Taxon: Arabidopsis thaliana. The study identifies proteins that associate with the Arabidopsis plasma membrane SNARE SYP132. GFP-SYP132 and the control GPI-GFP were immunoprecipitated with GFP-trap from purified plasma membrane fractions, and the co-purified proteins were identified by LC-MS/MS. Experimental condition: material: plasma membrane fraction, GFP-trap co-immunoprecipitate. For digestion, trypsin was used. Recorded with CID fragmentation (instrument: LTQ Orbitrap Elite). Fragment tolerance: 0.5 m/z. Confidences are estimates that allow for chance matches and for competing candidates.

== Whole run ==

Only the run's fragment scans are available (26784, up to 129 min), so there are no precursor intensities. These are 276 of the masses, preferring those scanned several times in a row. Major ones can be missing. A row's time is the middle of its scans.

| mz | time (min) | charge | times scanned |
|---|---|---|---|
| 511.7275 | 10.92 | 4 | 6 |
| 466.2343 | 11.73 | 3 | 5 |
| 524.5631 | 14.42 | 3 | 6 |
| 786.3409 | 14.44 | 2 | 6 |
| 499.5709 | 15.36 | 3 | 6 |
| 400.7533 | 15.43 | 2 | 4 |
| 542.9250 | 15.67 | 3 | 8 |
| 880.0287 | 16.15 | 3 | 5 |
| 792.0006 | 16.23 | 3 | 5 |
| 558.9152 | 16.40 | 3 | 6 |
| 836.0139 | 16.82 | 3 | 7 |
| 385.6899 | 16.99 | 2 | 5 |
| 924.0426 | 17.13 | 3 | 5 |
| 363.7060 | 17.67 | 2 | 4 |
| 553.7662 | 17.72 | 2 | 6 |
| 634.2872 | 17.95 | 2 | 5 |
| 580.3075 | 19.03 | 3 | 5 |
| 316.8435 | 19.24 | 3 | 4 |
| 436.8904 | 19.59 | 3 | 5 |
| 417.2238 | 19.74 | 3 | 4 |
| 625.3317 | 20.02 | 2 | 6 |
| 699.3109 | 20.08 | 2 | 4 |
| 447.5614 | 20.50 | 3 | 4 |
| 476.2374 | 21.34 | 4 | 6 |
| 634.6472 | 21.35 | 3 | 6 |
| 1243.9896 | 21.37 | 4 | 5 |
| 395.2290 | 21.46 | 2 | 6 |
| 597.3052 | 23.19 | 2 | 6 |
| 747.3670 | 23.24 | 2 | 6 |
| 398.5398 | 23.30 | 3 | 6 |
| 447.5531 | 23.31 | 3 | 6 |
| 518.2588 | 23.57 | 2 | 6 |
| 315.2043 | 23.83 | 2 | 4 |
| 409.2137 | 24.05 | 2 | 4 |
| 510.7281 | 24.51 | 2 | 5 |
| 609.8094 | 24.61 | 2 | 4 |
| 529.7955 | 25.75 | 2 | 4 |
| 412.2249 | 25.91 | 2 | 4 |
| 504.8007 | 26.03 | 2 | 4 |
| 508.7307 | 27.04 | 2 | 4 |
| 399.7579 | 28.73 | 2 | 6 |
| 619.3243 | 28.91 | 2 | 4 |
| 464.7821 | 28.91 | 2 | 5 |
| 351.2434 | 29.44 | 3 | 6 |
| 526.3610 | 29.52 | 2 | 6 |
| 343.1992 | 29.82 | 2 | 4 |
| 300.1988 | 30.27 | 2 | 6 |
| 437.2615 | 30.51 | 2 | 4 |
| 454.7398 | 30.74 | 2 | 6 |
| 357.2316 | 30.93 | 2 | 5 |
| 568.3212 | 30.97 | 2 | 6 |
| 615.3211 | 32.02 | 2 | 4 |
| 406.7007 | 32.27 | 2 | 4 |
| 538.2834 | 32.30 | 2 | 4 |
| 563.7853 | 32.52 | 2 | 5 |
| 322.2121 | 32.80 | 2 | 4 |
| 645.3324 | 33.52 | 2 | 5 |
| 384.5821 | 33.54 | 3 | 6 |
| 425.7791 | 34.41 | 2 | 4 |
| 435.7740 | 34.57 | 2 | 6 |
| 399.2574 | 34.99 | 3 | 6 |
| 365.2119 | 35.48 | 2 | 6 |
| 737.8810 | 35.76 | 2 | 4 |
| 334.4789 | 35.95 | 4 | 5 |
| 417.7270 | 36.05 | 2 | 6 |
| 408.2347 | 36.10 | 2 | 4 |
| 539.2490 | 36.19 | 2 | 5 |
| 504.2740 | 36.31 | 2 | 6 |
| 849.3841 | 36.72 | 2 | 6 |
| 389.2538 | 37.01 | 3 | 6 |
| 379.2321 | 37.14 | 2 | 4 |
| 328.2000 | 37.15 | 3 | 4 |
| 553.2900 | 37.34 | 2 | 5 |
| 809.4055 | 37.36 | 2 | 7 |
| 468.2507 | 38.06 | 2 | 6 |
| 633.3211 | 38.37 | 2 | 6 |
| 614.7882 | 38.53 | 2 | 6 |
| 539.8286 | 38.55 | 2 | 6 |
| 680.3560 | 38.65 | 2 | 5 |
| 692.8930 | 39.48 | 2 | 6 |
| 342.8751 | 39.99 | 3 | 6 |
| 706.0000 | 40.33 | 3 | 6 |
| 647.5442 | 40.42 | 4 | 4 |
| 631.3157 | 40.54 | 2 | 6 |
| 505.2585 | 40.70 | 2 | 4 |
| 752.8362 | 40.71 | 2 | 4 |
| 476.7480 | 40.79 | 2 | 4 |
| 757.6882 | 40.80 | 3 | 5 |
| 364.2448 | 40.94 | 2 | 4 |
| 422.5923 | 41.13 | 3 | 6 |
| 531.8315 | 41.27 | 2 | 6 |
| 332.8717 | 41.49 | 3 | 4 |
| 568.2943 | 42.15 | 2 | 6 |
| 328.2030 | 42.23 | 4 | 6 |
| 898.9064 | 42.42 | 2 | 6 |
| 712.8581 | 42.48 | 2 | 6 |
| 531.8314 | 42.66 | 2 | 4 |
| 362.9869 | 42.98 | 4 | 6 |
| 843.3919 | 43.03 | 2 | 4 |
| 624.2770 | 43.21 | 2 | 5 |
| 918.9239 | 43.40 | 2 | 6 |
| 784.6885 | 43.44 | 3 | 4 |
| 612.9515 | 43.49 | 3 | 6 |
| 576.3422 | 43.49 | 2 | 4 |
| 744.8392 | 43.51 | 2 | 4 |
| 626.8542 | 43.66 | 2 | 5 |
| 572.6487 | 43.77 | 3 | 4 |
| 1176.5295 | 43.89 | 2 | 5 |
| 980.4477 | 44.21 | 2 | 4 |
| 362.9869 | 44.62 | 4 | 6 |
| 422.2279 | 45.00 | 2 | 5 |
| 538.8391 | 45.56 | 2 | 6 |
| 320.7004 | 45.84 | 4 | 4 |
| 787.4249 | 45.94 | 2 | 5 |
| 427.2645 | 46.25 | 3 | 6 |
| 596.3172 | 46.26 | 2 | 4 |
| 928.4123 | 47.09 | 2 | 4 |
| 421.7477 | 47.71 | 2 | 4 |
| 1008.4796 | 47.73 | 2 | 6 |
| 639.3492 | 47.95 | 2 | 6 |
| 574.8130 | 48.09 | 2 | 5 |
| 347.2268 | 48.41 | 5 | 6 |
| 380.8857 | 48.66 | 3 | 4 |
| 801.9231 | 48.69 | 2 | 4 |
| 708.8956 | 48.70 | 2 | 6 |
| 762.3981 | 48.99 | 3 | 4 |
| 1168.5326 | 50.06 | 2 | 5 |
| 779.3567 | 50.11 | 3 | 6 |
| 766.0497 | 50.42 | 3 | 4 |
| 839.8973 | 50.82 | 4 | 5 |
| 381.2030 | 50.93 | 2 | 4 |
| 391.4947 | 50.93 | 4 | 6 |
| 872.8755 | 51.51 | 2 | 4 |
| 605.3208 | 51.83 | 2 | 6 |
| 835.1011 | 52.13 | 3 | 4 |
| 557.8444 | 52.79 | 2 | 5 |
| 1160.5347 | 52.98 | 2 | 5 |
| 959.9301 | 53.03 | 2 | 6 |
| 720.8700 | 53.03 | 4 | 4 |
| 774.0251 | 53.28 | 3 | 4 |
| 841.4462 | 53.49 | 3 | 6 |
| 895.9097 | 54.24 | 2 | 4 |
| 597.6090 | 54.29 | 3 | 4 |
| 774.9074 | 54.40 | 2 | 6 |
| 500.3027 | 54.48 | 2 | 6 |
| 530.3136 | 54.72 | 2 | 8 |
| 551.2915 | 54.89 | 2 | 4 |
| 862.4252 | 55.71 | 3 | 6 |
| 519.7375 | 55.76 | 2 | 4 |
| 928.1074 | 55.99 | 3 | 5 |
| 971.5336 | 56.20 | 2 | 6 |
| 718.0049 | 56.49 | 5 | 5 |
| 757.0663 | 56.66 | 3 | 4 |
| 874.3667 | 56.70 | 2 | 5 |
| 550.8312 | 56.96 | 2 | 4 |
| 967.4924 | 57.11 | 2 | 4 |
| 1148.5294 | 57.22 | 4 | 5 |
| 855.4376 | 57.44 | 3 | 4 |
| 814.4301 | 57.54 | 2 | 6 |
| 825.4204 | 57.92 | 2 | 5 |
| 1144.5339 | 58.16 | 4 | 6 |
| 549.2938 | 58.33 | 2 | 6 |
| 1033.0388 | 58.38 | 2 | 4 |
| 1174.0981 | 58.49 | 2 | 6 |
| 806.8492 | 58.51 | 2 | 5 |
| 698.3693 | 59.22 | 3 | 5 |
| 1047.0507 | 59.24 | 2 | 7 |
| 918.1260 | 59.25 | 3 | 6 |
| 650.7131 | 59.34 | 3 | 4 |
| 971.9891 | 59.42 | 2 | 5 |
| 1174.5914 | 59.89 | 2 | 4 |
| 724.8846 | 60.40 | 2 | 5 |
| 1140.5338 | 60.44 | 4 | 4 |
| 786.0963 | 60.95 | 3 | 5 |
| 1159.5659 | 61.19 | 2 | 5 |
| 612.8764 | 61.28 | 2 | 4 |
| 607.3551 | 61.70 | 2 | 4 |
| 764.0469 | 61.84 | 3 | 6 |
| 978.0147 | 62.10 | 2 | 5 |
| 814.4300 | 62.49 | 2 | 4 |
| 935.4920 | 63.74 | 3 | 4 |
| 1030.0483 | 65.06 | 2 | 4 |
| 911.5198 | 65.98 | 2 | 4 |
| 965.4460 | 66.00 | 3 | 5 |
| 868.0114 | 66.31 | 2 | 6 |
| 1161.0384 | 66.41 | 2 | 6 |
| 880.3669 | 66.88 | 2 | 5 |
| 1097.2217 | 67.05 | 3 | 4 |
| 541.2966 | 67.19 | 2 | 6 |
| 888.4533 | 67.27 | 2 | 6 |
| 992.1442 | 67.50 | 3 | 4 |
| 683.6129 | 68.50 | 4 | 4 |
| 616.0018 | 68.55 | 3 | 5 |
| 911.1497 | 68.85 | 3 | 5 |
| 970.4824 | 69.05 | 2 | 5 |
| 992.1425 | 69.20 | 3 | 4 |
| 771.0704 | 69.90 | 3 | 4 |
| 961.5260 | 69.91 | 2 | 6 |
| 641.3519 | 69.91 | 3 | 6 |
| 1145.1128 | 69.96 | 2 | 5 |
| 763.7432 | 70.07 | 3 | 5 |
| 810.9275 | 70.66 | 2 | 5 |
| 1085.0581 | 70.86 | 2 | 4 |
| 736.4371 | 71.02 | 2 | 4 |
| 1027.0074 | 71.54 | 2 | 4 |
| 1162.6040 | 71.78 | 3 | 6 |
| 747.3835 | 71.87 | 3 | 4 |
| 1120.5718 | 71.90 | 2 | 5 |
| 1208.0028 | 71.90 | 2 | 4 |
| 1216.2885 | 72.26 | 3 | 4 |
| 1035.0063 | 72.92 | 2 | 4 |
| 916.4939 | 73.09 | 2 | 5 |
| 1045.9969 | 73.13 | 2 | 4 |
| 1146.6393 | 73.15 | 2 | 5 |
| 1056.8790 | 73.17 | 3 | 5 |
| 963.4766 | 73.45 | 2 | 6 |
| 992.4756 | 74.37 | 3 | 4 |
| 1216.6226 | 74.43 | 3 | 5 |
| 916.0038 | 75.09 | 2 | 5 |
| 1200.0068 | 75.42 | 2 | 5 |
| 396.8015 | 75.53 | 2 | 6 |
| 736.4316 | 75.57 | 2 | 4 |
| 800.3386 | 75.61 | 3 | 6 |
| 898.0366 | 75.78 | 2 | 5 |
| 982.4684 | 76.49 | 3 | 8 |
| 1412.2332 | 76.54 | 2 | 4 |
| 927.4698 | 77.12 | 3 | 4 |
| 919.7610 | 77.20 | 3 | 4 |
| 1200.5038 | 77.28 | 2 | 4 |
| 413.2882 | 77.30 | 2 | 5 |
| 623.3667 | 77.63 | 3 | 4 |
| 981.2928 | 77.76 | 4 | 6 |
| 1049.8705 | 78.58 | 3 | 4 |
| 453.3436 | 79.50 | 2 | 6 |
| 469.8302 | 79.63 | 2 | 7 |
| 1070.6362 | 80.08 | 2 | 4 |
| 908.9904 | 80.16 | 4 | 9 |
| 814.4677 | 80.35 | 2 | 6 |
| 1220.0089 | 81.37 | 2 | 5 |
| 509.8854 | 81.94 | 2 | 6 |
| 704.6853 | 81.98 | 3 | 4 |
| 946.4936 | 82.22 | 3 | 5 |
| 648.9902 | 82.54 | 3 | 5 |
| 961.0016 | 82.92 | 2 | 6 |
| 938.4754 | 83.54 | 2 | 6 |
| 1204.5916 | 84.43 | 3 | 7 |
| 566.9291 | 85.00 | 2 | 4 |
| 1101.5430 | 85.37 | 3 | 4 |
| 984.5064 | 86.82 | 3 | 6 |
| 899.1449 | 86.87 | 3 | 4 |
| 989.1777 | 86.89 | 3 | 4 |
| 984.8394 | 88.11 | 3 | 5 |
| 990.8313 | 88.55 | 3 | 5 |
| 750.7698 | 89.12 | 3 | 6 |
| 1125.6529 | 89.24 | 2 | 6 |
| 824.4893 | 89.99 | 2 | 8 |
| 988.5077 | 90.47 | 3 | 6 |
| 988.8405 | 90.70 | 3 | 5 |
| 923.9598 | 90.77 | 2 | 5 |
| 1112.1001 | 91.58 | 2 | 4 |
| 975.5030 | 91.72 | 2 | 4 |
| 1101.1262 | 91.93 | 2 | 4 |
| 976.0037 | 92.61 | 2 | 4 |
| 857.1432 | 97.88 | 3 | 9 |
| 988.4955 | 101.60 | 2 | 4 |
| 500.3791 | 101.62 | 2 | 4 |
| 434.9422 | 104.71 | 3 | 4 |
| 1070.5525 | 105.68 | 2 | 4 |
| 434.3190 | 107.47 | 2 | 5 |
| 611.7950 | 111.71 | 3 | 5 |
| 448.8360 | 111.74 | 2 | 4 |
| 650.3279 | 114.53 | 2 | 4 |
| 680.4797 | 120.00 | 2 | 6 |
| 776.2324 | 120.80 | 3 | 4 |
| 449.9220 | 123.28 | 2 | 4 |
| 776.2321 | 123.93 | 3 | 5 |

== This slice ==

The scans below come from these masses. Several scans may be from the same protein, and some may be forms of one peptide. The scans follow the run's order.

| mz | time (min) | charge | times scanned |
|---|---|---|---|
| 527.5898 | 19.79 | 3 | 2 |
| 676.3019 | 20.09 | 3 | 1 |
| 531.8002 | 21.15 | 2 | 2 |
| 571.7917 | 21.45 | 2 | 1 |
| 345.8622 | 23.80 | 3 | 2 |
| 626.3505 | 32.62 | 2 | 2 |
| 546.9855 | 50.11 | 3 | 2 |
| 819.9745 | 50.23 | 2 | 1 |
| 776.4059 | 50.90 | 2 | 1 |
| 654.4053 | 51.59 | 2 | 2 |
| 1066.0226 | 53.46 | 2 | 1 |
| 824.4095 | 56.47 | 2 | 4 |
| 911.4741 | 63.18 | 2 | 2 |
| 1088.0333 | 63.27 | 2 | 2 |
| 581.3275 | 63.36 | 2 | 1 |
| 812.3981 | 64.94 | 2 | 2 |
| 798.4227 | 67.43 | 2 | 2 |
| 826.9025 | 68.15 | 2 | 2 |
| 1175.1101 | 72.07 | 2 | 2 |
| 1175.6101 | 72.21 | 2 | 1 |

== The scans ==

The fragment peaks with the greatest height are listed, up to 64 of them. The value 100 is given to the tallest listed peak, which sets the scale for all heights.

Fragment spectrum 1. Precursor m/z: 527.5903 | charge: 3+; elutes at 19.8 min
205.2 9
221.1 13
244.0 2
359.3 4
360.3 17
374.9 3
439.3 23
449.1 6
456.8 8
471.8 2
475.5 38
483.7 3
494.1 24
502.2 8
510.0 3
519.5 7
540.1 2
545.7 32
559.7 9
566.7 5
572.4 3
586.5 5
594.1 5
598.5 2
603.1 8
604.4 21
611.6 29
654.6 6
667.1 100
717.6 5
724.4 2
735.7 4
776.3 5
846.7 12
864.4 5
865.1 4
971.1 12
Ions assigned:
| m/z | ion |
|---|---|
| 360.3 | y3 +GQR |
| 475.5 | y4 +N[Deamidated] |
| 604.4 | y5 +E |
| 846.7 | y7 +EL |
| 545.7 | y9 2+ +DK |
| 667.1 | y11 2+ +KD |
| 494.1 | y12 3+ +F |
| 735.7 | b6 |
| 864.4 | b7 +E |
| 611.6 | b10 2+ +LEN[Deamidated] |
| 586.5 | y5-H2O |
| 594.1 | y10-H2O 2+ |
| 439.3 | y11-H2O 3+ |
| 221.1 | a2 |
Sequence: TFKDDKELEN[Deamidated]GQR 98%
From: Toll/interleukin-1 receptor-like protein (TIR, Q9SSN3)

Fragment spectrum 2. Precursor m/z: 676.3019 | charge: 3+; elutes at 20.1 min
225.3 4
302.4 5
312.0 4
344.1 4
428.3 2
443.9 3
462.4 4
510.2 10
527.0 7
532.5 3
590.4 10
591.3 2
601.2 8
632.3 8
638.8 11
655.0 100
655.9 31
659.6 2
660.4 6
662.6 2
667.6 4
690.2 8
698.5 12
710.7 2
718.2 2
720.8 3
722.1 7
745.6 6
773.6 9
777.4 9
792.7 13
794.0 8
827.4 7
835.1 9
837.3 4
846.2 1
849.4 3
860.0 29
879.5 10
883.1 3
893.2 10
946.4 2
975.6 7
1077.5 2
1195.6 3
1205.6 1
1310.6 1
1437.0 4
Ions assigned:
| m/z | ion |
|---|---|
| 690.2 | y6 |
| 837.3 | y7 +M[Oxidation] |
| 527.0 | y9 2+ +SK |
| 1310.6 | y11 +EE |
| 777.4 | y13 2+ +KD |
| 835.1 | y14 2+ +D |
| 638.8 | y16 3+ +MN |
| 975.6 | b8 |
| 792.7 | b13 2+ |
| 883.1 | y15-H2O 2+ |
| 660.4 | b11-H2O 2+ |
Sequence: IMNDKDEESKM[Oxidation]VM[Oxidation]PGDR 99%
From: Elongation factor Tu, chloroplastic (TUFA, P17745)

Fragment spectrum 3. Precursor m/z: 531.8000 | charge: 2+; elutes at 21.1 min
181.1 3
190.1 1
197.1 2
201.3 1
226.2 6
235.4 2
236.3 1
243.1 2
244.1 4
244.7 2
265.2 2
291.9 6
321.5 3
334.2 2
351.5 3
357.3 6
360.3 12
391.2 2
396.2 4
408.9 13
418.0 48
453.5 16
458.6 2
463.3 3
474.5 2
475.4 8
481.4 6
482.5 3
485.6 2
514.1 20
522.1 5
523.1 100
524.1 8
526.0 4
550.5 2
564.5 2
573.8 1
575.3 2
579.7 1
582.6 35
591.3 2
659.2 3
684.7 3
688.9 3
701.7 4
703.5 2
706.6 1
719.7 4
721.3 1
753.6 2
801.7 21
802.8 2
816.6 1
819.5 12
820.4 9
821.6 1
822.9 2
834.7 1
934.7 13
Ions assigned:
| m/z | ion |
|---|---|
| 357.3 | y3 +LPK |
| 582.6 | y5 +PK |
| 291.9 | y5 2+ |
| 719.7 | y6 +H |
| 360.3 | y6 2+ |
| 418.0 | y7 2+ +D |
| 475.4 | y8 2+ +D |
| 481.4 | b4 |
| 819.5 | b7 +PKL |
| 226.2 | y2-H2O |
| 408.9 | y7-H2O 2+ |
| 463.3 | b4-H2O |
| 801.7 | b7-H2O |
| 550.5 | a5 |
| 523.1 | parent-H2O 2+ |
| 802.8 | b7-H2O iso1 |
Sequence: LDDHPKLPK 99%
From: 2,3-bisphosphoglycerate-independent phosphoglycerate mutase 1 (PGM1, O04499)

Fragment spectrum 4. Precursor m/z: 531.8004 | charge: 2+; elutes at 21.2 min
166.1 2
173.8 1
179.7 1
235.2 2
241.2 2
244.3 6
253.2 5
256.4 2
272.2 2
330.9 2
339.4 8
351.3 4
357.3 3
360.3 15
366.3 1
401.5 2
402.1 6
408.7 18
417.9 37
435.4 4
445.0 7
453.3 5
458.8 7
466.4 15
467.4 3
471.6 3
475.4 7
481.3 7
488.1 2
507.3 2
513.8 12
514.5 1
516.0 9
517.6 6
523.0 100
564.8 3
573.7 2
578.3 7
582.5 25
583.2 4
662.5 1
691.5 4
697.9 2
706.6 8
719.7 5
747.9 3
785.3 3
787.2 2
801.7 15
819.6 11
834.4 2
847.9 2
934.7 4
Same precursor as scan 3 and at about the same time. Recurring here: scan 3's b4, b7, y3, y5, y6, y6 2+, y7 2+ and y8 2+.
Ions assigned:
| m/z | ion |
|---|---|
| 244.3 | y2 +PK |
| 357.3 | y3 +L |
| 582.5 | y5 +PK |
| 719.7 | y6 +H |
| 360.3 | y6 2+ |
| 417.9 | y7 2+ +D |
| 475.4 | y8 2+ +D |
| 481.3 | b4 |
| 578.3 | b5 +P |
| 706.6 | b6 +K |
| 819.6 | b7 +L |
| 339.4 | y3-H2O |
| 466.4 | y8-H2O 2+ |
| 801.7 | b7-H2O |
| 453.3 | a4 |
| 523.0 | parent-H2O 2+ |
Sequence: LDDHPKLPK 99%
From: 2,3-bisphosphoglycerate-independent phosphoglycerate mutase 1 (PGM1, O04499)

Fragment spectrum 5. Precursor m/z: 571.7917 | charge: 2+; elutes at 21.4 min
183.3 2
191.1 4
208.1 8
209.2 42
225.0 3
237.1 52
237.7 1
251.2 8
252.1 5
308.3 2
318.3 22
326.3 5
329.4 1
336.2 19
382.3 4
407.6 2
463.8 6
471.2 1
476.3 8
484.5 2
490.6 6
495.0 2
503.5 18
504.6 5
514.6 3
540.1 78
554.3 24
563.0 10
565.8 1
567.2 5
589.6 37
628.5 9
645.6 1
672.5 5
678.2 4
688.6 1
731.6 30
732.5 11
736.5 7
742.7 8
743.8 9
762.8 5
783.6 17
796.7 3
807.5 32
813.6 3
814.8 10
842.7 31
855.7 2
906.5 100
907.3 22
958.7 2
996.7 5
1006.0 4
Ions assigned:
| m/z | ion |
|---|---|
| 329.4 | y3 +PGR |
| 589.6 | y5 +PY |
| 736.5 | y6 +M[Oxidation] |
| 807.5 | y7 +A |
| 906.5 | y8 +V |
| 503.5 | y9 2+ +V |
| 237.1 | b2 +HV |
| 336.2 | b3 +V |
| 554.3 | b5 +AM[Oxidation] |
| 318.3 | b3-H2O |
| 209.2 | a2 |
| 308.3 | a3 |
| 563.0 | parent-H2O 2+ |
Sequence: HVVAM[Oxidation]PYPGR 99%
From: UDP-glycosyltransferase 87A2 (UGT87A2, O64733)

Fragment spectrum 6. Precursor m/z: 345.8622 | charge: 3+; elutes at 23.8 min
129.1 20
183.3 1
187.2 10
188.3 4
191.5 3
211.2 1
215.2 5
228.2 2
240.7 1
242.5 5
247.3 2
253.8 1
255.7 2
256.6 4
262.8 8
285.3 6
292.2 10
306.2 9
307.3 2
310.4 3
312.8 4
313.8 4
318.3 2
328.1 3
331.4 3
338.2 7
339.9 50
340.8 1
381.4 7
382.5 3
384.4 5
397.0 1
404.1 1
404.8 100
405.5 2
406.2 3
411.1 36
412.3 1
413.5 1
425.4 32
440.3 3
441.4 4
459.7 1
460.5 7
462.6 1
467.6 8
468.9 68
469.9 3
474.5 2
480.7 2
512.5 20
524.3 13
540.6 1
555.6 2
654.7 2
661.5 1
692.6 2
Ions assigned:
| m/z | ion |
|---|---|
| 338.2 | y2 +YR |
| 425.4 | y3 +S |
| 524.3 | y4 +V |
| 262.8 | y4 2+ |
| 331.4 | y5 2+ +H |
| 404.8 | y6 2+ +F |
| 468.9 | y7 2+ +K |
| 228.2 | b2 +VK |
| 512.5 | b4 +FH |
| 306.2 | b5 2+ +V |
| 339.9 | parent-H2O 3+ |
Sequence: VKFHVSYR 99%
From: ACT domain-containing protein ACR11 (ACR11, Q9FZ47)

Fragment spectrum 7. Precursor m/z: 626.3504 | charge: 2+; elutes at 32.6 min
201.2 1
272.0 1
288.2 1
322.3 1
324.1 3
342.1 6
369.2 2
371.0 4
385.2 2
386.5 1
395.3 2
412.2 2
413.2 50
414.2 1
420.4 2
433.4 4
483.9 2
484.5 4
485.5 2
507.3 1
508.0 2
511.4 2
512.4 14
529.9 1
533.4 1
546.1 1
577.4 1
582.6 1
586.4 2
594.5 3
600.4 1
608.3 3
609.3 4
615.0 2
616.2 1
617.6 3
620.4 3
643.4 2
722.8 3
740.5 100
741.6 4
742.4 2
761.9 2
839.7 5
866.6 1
Ions assigned:
| m/z | ion |
|---|---|
| 433.4 | y4 |
| 643.4 | y6 +PI |
| 740.5 | y7 +P |
| 371.0 | y7 2+ |
| 839.7 | y8 +V |
| 342.1 | b3 +[Gln->pyro-Glu]-QTE |
| 413.2 | b4 +A |
| 512.4 | b5 +V |
| 609.3 | b6 +P |
| 324.1 | b3-H2O |
| 484.5 | a5 |
| 617.6 | parent-H2O 2+ |
| 414.2 | b4 iso1 |
| 741.6 | y7 iso1 |
Sequence: [Gln->pyro-Glu]-QTEAVPPIASKK 99%
From: Probable elongation factor 1-gamma 1 (At1g09640, O04487)

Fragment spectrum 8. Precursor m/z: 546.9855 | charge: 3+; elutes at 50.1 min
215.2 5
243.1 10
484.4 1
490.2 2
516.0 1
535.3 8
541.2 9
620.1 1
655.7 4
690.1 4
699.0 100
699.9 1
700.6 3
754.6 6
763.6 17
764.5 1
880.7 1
Ions assigned:
| m/z | ion |
|---|---|
| 700.6 | y6 |
| 655.7 | y12 2+ |
| 699.0 | y13 2+ +S |
| 763.6 | y14 2+ +E |
| 243.1 | b2 +IE |
| 690.1 | y13-H2O 2+ |
| 754.6 | y14-H2O 2+ |
| 215.2 | a2 |
| 541.2 | parent-H2O 3+ |
Sequence: IESADRPGLLVELVK 99%
From: ACT domain-containing protein ACR11 (ACR11, Q9FZ47)

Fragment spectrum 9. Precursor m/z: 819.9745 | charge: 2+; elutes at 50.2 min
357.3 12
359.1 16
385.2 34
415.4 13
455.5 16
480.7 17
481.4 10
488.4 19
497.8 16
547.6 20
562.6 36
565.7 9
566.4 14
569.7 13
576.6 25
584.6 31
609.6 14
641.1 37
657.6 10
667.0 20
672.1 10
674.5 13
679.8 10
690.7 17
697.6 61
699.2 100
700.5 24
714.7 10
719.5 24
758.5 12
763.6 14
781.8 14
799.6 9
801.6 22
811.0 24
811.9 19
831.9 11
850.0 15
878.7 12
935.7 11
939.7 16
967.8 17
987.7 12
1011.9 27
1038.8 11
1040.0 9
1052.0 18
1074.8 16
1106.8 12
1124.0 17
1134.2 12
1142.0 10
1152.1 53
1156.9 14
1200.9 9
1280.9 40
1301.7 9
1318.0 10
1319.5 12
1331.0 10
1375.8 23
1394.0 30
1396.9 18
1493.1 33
Ions assigned:
| m/z | ion |
|---|---|
| 700.5 | y6 |
| 967.8 | y9 +PGL |
| 1124.0 | y10 +R |
| 562.6 | y10 2+ |
| 1396.9 | y13 +SAD |
| 699.2 | y13 2+ |
| 939.7 | b9 |
| 1152.1 | b11 +LV |
| 1280.9 | b12 +E |
| 641.1 | b12 2+ |
| 1394.0 | b13 +L |
| 697.6 | b13 2+ |
| 1493.1 | b14 +V |
| 488.4 | y4 or a5 |
Sequence: IESADRPGLLVELVK 99%
From: ACT domain-containing protein ACR11 (ACR11, Q9FZ47)

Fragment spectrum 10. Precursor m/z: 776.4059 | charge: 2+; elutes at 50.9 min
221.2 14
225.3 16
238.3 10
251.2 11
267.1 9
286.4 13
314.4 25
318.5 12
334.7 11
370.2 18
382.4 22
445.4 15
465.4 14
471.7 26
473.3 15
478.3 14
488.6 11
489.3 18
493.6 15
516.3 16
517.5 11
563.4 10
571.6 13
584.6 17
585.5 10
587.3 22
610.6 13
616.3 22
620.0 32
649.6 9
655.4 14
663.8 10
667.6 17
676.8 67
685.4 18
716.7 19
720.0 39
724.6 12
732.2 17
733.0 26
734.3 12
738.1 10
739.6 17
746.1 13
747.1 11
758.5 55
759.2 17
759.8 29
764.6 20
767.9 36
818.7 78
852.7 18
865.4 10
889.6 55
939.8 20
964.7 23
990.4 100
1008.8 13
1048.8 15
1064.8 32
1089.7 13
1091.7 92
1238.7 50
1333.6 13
Ions assigned:
| m/z | ion |
|---|---|
| 655.4 | y5 |
| 818.7 | y6 +Y |
| 889.6 | y7 +A |
| 445.4 | y7 2+ |
| 990.4 | y8 +T |
| 1091.7 | y9 +T |
| 1238.7 | y10 +F |
| 620.0 | y10 2+ |
| 676.8 | y11 2+ +L |
| 733.0 | y12 2+ +L |
| 314.4 | b3 +SLL |
| 286.4 | a3 |
| 767.9 | parent-H2O 2+ |
Sequence: SLLFTTAYELEHK 99%
From: UDP-glycosyltransferase 87A2 (UGT87A2, O64733)

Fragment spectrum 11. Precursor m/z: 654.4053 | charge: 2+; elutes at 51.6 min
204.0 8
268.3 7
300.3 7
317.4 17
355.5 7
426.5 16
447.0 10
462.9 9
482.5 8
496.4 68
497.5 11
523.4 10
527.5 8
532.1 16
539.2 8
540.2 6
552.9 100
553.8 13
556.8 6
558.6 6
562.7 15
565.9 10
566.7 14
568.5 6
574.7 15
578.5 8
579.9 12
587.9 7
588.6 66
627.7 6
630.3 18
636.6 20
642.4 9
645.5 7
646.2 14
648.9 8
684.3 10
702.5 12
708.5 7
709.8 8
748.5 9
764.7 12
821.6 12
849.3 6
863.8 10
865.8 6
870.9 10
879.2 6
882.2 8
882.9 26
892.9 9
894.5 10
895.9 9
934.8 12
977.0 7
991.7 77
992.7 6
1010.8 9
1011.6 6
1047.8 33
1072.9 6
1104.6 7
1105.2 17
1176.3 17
Ions assigned:
| m/z | ion |
|---|---|
| 317.4 | y3 +LAN |
| 882.9 | y8 |
| 1010.8 | y9 +K |
| 562.7 | y10 2+ +I |
| 426.5 | b4 |
| 523.4 | b5 +P |
| 636.6 | b6 +L |
| 764.7 | b7 +Q |
| 892.9 | b8 +Q |
| 991.7 | b9 +V |
| 496.4 | b9 2+ |
| 552.9 | b10 2+ +L |
| 588.6 | b11 2+ +A |
| 300.3 | y3-NH3 |
| 527.5 | y5-NH3 |
| 865.8 | y8-NH3 |
| 645.5 | parent-H2O 2+ |
Sequence: ALIKPLQQVLAN 99%
From: ACT domain-containing protein ACR11 (ACR11, Q9FZ47)

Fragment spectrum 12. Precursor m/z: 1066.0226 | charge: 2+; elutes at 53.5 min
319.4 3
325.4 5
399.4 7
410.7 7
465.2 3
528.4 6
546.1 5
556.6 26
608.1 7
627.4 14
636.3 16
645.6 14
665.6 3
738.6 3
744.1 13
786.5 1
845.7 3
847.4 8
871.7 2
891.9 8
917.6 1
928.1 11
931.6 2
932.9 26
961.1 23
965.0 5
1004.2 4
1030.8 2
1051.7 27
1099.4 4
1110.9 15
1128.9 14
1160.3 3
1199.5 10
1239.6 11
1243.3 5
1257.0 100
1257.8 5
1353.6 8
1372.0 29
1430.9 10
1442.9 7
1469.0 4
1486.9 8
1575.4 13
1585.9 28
Ions assigned:
| m/z | ion |
|---|---|
| 556.6 | y5 |
| 845.7 | y7 +C[Carbamidomethyl]E |
| 932.9 | y8 +S |
| 1257.0 | y11 +PNL |
| 1372.0 | y12 +D |
| 1486.9 | y13 +D |
| 744.1 | y13 2+ |
| 1585.9 | y14 +V |
| 961.1 | y17 2+ +TSF |
| 399.4 | b4 |
| 645.6 | b6 +FV |
| 1469.0 | y13-H2O |
| 528.4 | b5-H2O |
| 627.4 | b6-H2O |
| 847.4 | a8 |
Sequence: [Gln->pyro-Glu]-QVTSFVDDPNLSC[Carbamidomethyl]EPALKK 99%
From: Protein CHUP1, chloroplastic (CHUP1, Q9LI74)

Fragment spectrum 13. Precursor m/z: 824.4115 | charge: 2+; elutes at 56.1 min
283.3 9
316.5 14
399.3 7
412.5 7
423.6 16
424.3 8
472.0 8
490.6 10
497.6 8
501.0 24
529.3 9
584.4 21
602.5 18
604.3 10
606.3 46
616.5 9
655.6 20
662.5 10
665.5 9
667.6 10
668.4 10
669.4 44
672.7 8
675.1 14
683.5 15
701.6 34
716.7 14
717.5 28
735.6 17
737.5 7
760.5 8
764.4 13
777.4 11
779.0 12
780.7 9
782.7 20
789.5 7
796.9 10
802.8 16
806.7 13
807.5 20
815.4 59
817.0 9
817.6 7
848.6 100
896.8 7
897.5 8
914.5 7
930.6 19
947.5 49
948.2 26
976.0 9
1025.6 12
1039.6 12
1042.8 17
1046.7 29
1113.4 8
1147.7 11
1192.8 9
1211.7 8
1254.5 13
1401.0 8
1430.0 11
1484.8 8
Ions assigned:
| m/z | ion |
|---|---|
| 606.3 | y5 |
| 848.6 | y7 +NQ |
| 947.5 | y8 +V |
| 1046.7 | y9 +V |
| 1147.7 | y10 +T |
| 669.4 | y11 2+ +W[Trp->Kynurenin] |
| 602.5 | b4 |
| 701.6 | b5 +V |
| 914.5 | b7 +VN |
| 1042.8 | b8 +Q |
| 1401.0 | b11 +PNF |
| 717.5 | y6-NH3 |
| 930.6 | y8-NH3 |
| 584.4 | b4-H2O |
| 683.5 | b5-H2O |
| 782.7 | b6-H2O |
| 896.8 | b7-H2O |
| 897.5 | b7-NH3 |
| 1025.6 | b8-NH3 |
| 283.3 | a2 |
| 815.4 | parent-H2O 2+ |
Sequence: YFW[Trp->Kynurenin]TVVNQPNFTK 90%
From: Probable elongation factor 1-gamma 1 (At1g09640, O04487)

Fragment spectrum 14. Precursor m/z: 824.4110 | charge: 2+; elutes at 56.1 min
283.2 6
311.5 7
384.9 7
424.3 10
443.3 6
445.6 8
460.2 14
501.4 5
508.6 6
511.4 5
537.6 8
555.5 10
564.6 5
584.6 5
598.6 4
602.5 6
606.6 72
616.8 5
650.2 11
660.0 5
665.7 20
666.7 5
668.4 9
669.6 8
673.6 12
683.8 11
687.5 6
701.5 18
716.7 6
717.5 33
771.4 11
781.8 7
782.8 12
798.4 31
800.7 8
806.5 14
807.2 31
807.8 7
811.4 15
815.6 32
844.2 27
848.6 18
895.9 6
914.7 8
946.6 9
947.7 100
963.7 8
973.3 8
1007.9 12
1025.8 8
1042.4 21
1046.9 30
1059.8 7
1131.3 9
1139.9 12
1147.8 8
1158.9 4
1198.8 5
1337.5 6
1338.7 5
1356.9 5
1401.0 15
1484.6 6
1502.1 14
Same precursor as scan 13 and at about the same time. Shared peaks include that scan's b5, b7, b11, y5, y7, y8, y9 and y10.
Ions assigned:
| m/z | ion |
|---|---|
| 606.6 | y5 |
| 848.6 | y7 +NQ |
| 947.7 | y8 +V |
| 1046.9 | y9 +V |
| 1147.8 | y10 +T |
| 311.5 | b2 +YF |
| 501.4 | b3 +W[Trp->Kynurenin] |
| 602.5 | b4 +T |
| 701.5 | b5 +V |
| 800.7 | b6 +V |
| 914.7 | b7 +N |
| 1139.9 | b9 +QP |
| 1401.0 | b11 +NF |
| 1502.1 | b12 +T |
| 716.7 | y6-H2O |
| 717.5 | y6-NH3 |
| 584.6 | b4-H2O |
| 782.8 | b6-H2O |
| 1025.8 | b8-NH3 |
| 283.2 | a2 |
| 673.6 | a5 |
| 815.6 | parent-H2O 2+ |
Sequence: YFW[Trp->Kynurenin]TVVNQPNFTK 90%
From: Probable elongation factor 1-gamma 1 (At1g09640, O04487)

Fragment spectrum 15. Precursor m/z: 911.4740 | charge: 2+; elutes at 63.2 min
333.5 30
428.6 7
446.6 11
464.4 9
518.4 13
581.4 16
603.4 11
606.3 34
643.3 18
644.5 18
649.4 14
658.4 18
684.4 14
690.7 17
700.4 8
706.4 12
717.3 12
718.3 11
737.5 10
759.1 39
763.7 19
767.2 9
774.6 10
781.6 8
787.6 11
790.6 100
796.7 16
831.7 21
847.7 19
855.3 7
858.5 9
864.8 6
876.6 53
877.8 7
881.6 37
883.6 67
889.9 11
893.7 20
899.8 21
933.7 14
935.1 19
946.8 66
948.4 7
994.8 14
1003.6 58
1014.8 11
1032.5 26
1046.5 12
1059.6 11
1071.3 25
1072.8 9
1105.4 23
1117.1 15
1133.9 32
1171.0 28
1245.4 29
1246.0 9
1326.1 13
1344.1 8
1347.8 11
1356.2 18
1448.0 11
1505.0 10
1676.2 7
Ions assigned:
| m/z | ion |
|---|---|
| 333.5 | y3 +GEK |
| 446.6 | y4 +I |
| 606.3 | y5 +C[Carbamidomethyl] |
| 790.6 | y7 +IA |
| 946.8 | y9 +GV |
| 1059.6 | y10 +L |
| 1246.0 | y12 +EG |
| 759.1 | y15 2+ +ALS |
| 706.4 | b7 |
| 763.7 | b8 +G |
| 876.6 | b9 +L |
| 933.7 | b10 +G |
| 1676.2 | b17 |
| 428.6 | y4-H2O |
| 858.5 | b9-H2O |
| 1014.8 | b11-H2O |
| 877.8 | b9 iso1 |
Sequence: AAYALSEGLGVIAC[Carbamidomethyl]IGEK 99%
From: Triosephosphate isomerase, chloroplastic (TIM, Q9SKP6)

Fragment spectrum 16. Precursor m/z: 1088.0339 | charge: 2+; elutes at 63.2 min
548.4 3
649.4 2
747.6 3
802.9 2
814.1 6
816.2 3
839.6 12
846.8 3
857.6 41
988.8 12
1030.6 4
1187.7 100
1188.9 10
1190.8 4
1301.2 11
Ions assigned:
| m/z | ion |
|---|---|
| 747.6 | y7 |
| 846.8 | y8 +V |
| 1187.7 | y11 +PPF |
| 1301.2 | y12 +L |
| 988.8 | b9 |
| 857.6 | b8-H2O |
| 1188.9 | y11 iso1 |
Sequence: EPGANDQYLPPFVIVDESGK 60%; another sequence or form 40%
From: 2,3-bisphosphoglycerate-independent phosphoglycerate mutase 1 (PGM1, O04499), if the peptide is right

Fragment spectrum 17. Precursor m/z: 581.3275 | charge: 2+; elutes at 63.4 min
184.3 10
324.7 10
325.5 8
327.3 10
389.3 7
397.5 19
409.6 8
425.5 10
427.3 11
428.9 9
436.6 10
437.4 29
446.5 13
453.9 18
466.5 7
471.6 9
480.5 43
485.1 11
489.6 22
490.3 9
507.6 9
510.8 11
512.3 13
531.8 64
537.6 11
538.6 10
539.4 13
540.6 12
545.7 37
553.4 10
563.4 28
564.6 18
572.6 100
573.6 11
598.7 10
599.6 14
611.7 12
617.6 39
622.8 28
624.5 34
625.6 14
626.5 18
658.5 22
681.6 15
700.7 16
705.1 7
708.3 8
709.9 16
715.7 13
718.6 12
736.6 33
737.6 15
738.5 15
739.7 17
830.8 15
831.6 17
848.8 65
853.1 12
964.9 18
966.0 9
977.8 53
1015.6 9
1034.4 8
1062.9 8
Ions assigned:
| m/z | ion |
|---|---|
| 446.5 | y4 |
| 545.7 | y5 +V |
| 658.5 | y6 +L |
| 848.8 | y7 +W[Trp->Kynurenin] |
| 977.8 | y8 +E |
| 489.6 | y8 2+ |
| 617.6 | b5 |
| 831.6 | b7 +VD |
| 1015.6 | b9 +AL |
| 830.8 | y7-H2O |
| 599.6 | b5-H2O |
| 572.6 | parent-H2O 2+ |
Sequence: ALEW[Trp->Kynurenin]LVDALK 90%
From: Septum site-determining protein minD homolog, chloroplastic (MIND1, Q9MBA2)

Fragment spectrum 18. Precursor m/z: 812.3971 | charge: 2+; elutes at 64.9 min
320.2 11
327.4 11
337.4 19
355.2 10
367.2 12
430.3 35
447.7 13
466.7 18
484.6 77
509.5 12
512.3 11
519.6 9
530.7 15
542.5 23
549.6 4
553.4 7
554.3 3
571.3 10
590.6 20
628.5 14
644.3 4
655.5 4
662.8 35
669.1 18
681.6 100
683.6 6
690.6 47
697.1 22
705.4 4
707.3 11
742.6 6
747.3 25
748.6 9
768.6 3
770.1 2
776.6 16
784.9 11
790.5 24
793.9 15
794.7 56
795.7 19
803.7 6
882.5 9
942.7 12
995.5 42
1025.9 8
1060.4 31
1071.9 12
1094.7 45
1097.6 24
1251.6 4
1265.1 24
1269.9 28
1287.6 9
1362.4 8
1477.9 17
Ions assigned:
| m/z | ion |
|---|---|
| 337.4 | y2 +W[Trp->Kynurenin]K |
| 553.4 | y4 +SE |
| 882.5 | y7 +AEE |
| 995.5 | y8 +I |
| 1094.7 | y9 +V |
| 681.6 | y12 2+ +PGI |
| 530.7 | b5 |
| 742.6 | b7 +VI |
| 942.7 | b9 +AE |
| 1071.9 | b10 +E |
| 1287.6 | b12 +SE |
| 1477.9 | b13 +W[Trp->Kynurenin] |
| 320.2 | y2-NH3 |
| 512.3 | b5-H2O |
| 803.7 | parent-H2O 2+ |
| 554.3 | y4 iso1 |
Sequence: DFPGIVIAEESEW[Trp->Kynurenin]K 90%
From: Epimerase family protein SDR39U1 homolog, chloroplastic (GC1, Q9SJU9)

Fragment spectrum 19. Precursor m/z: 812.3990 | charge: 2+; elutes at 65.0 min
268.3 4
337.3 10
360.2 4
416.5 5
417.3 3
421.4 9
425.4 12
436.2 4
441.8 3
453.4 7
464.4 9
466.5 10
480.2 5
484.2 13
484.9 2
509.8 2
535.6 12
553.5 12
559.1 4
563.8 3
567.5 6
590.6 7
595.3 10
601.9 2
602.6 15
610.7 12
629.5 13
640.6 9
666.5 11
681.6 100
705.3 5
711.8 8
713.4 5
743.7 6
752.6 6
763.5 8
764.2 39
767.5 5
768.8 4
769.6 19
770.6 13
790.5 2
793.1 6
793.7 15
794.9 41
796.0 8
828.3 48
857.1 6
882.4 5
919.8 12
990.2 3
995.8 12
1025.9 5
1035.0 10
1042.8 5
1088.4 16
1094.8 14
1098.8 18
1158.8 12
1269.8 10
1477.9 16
Same precursor as scan 18 and at about the same time. The peaks in common include that scan's b13, y2, y4, y8, y9 and y12 2+.
Ions assigned:
| m/z | ion |
|---|---|
| 337.3 | y2 +W[Trp->Kynurenin]K |
| 466.5 | y3 +E |
| 553.5 | y4 +S |
| 995.8 | y8 |
| 1094.8 | y9 +V |
| 681.6 | y12 2+ +PGI |
| 360.2 | b3 +DFP |
| 417.3 | b4 +G |
| 629.5 | b6 +IV |
| 1158.8 | b11 |
| 1477.9 | b13 +EW[Trp->Kynurenin] |
| 1269.8 | b12-H2O |
Sequence: DFPGIVIAEESEW[Trp->Kynurenin]K 85%; another sequence or form 15%
From: Epimerase family protein SDR39U1 homolog, chloroplastic (GC1, Q9SJU9)

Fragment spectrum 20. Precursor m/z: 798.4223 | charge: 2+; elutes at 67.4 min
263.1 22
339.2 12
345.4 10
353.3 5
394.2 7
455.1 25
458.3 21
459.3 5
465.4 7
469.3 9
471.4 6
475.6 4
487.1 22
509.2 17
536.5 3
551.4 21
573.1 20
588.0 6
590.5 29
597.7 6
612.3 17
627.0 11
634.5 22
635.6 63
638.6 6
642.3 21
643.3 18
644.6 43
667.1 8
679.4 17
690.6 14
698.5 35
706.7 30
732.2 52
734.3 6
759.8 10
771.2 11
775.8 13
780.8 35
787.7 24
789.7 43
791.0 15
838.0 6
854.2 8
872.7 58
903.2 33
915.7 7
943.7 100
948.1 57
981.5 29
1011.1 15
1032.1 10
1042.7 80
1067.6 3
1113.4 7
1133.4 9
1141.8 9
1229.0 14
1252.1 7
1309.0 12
Ions assigned:
| m/z | ion |
|---|---|
| 345.4 | y3 +GLR |
| 458.3 | y4 +L |
| 644.6 | y6 +AD |
| 872.7 | y8 +ID |
| 943.7 | y9 +A |
| 1042.7 | y10 +V |
| 1141.8 | y11 +V |
| 1229.0 | y12 +S |
| 455.1 | b4 |
| 536.5 | b5-H2O |
| 635.6 | b6-H2O |
| 789.7 | parent-H2O 2+ |
| 459.3 | y4 iso1 |
Sequence: YGFSVVAIDADLGLR 99%
From: Septum site-determining protein minD homolog, chloroplastic (MIND1, Q9MBA2)

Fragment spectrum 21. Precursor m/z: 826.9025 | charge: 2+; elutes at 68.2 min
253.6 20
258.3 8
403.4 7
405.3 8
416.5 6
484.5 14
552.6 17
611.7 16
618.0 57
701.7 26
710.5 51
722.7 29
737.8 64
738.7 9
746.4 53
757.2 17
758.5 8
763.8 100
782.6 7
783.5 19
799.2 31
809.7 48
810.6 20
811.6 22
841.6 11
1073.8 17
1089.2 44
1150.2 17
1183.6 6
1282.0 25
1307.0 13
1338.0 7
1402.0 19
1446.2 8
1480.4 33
Ions assigned: -
Sequence: no confident match

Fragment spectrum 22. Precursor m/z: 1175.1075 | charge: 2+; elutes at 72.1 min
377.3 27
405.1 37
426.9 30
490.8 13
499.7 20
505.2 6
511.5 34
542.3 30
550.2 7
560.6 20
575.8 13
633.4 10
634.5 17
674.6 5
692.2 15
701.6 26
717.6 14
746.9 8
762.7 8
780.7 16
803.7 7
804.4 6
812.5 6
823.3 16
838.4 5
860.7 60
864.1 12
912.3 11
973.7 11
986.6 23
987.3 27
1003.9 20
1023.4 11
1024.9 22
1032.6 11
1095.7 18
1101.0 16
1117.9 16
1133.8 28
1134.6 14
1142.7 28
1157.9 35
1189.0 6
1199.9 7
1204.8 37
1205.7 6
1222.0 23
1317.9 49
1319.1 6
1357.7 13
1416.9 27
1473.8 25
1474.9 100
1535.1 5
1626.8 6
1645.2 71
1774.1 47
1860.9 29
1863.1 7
Relative to scan 15, this peptide measures about 527.27 Da heavier. Shifted by that mass: scan 15's y3 to 860.7 (y7 here), y4 to 973.7 (y8 here), y5 to 1133.8 (y9 here), y7 to 1317.9 (y11 here), y9 to 1473.8 (y13 here).
Ions assigned:
| m/z | ion |
|---|---|
| 674.6 | y5 |
| 803.7 | y6 +E |
| 860.7 | y7 +G |
| 973.7 | y8 +I |
| 1133.8 | y9 +C[Carbamidomethyl] |
| 1204.8 | y10 +A |
| 1317.9 | y11 +I |
| 1416.9 | y12 +V |
| 1473.8 | y13 +G |
| 987.3 | y18 2+ |
| 377.3 | b4 |
| 1032.6 | b11 |
| 1199.9 | b13-NH3 |
| 1189.0 | a13 |
| 1205.7 | y10 iso1 |
Sequence: AAYALSEGLGVIAC[Carbamidomethyl]IGEKLEER 99%
From: Triosephosphate isomerase, chloroplastic (TIM, Q9SKP6)

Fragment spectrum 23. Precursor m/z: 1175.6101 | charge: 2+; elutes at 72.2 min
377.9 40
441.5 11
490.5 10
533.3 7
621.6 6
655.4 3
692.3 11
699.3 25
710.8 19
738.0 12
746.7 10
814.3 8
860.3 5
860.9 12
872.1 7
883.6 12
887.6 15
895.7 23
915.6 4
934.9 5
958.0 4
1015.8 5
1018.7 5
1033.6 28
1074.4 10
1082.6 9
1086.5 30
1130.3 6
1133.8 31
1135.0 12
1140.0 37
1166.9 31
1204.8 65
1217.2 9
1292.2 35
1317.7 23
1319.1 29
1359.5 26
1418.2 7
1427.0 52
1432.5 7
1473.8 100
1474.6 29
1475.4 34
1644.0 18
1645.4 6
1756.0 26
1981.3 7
Ions assigned:
| m/z | ion |
|---|---|
| 1133.8 | y9 |
| 1204.8 | y10 +A |
| 1317.7 | y11 +I |
| 1473.8 | y13 +GV |
| 1644.0 | y15 +GL |
| 1140.0 | y21 2+ |
| 490.5 | b5 |
| 1756.0 | y16-NH3 |
| 915.6 | b10-H2O |
| 1474.6 | y13 iso1 |
Sequence: AAYALSEGLGVIAC[Carbamidomethyl]IGEKLEER as its M+1 isotope 90%
From: Triosephosphate isomerase, chloroplastic (TIM, Q9SKP6)

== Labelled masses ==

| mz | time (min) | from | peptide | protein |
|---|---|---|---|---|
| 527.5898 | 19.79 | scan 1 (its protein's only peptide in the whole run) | TFKDDKELEN[Deamidated]GQR | TIR (rests on one peptide) |
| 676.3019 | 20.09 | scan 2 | IMNDKDEESKM[Oxidation]VM[Oxidation]PGDR | TUFA |
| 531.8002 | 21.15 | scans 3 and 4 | LDDHPKLPK | PGM1 |
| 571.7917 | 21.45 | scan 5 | HVVAM[Oxidation]PYPGR | UGT87A2 |
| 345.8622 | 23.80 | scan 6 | VKFHVSYR | ACR11 |
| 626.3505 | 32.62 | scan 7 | [Gln->pyro-Glu]-QTEAVPPIASKK | At1g09640 |
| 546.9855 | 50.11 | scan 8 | IESADRPGLLVELVK | ACR11 |
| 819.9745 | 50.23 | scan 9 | IESADRPGLLVELVK | ACR11 |
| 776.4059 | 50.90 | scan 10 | SLLFTTAYELEHK | UGT87A2 |
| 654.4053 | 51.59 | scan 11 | ALIKPLQQVLAN | ACR11 |
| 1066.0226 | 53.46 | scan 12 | [Gln->pyro-Glu]-QVTSFVDDPNLSC[Carbamidomethyl]EPALKK | CHUP1 |
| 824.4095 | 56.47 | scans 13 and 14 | YFW[Trp->Kynurenin]TVVNQPNFTK | At1g09640 |
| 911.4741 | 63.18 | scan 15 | AAYALSEGLGVIAC[Carbamidomethyl]IGEK | TIM |
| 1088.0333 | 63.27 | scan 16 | EPGANDQYLPPFVIVDESGK (uncertain) | PGM1, if the peptide is right |
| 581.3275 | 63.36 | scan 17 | ALEW[Trp->Kynurenin]LVDALK | MIND1 |
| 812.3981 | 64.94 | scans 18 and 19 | DFPGIVIAEESEW[Trp->Kynurenin]K | GC1 |
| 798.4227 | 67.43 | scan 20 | YGFSVVAIDADLGLR | MIND1 |
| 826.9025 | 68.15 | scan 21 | unassigned | - |
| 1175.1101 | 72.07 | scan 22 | AAYALSEGLGVIAC[Carbamidomethyl]IGEKLEER | TIM |
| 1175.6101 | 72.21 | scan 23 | AAYALSEGLGVIAC[Carbamidomethyl]IGEKLEER as its M+1 isotope | TIM |

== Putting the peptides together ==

- Scans 5 and 10: 2 peptides of UDP-glycosyltransferase 87A2 (UGT87A2, O64733). These scans cover residues 13-22 and 211-223 of its 455 residues.
- Scans 6, 8, 9 and 11: 3 peptides of ACT domain-containing protein ACR11 (ACR11, Q9FZ47). These scans cover residues 216-230, 253-260 and 263-274 of its 290 residues.
- Scans 7, 13 and 14: 2 peptides of Probable elongation factor 1-gamma 1 (At1g09640, O04487). These scans cover residues 189-201 and 208-219 of its 414 residues.
- Scans 15, 22 and 23: 2 peptides of Triosephosphate isomerase, chloroplastic (TIM, Q9SKP6). These scans cover residues 173-194 of its 315 residues.
- Scans 17 and 20: 2 peptides of Septum site-determining protein minD homolog, chloroplastic (MIND1, Q9MBA2). These scans cover residues 86-100 and 159-168 of its 326 residues.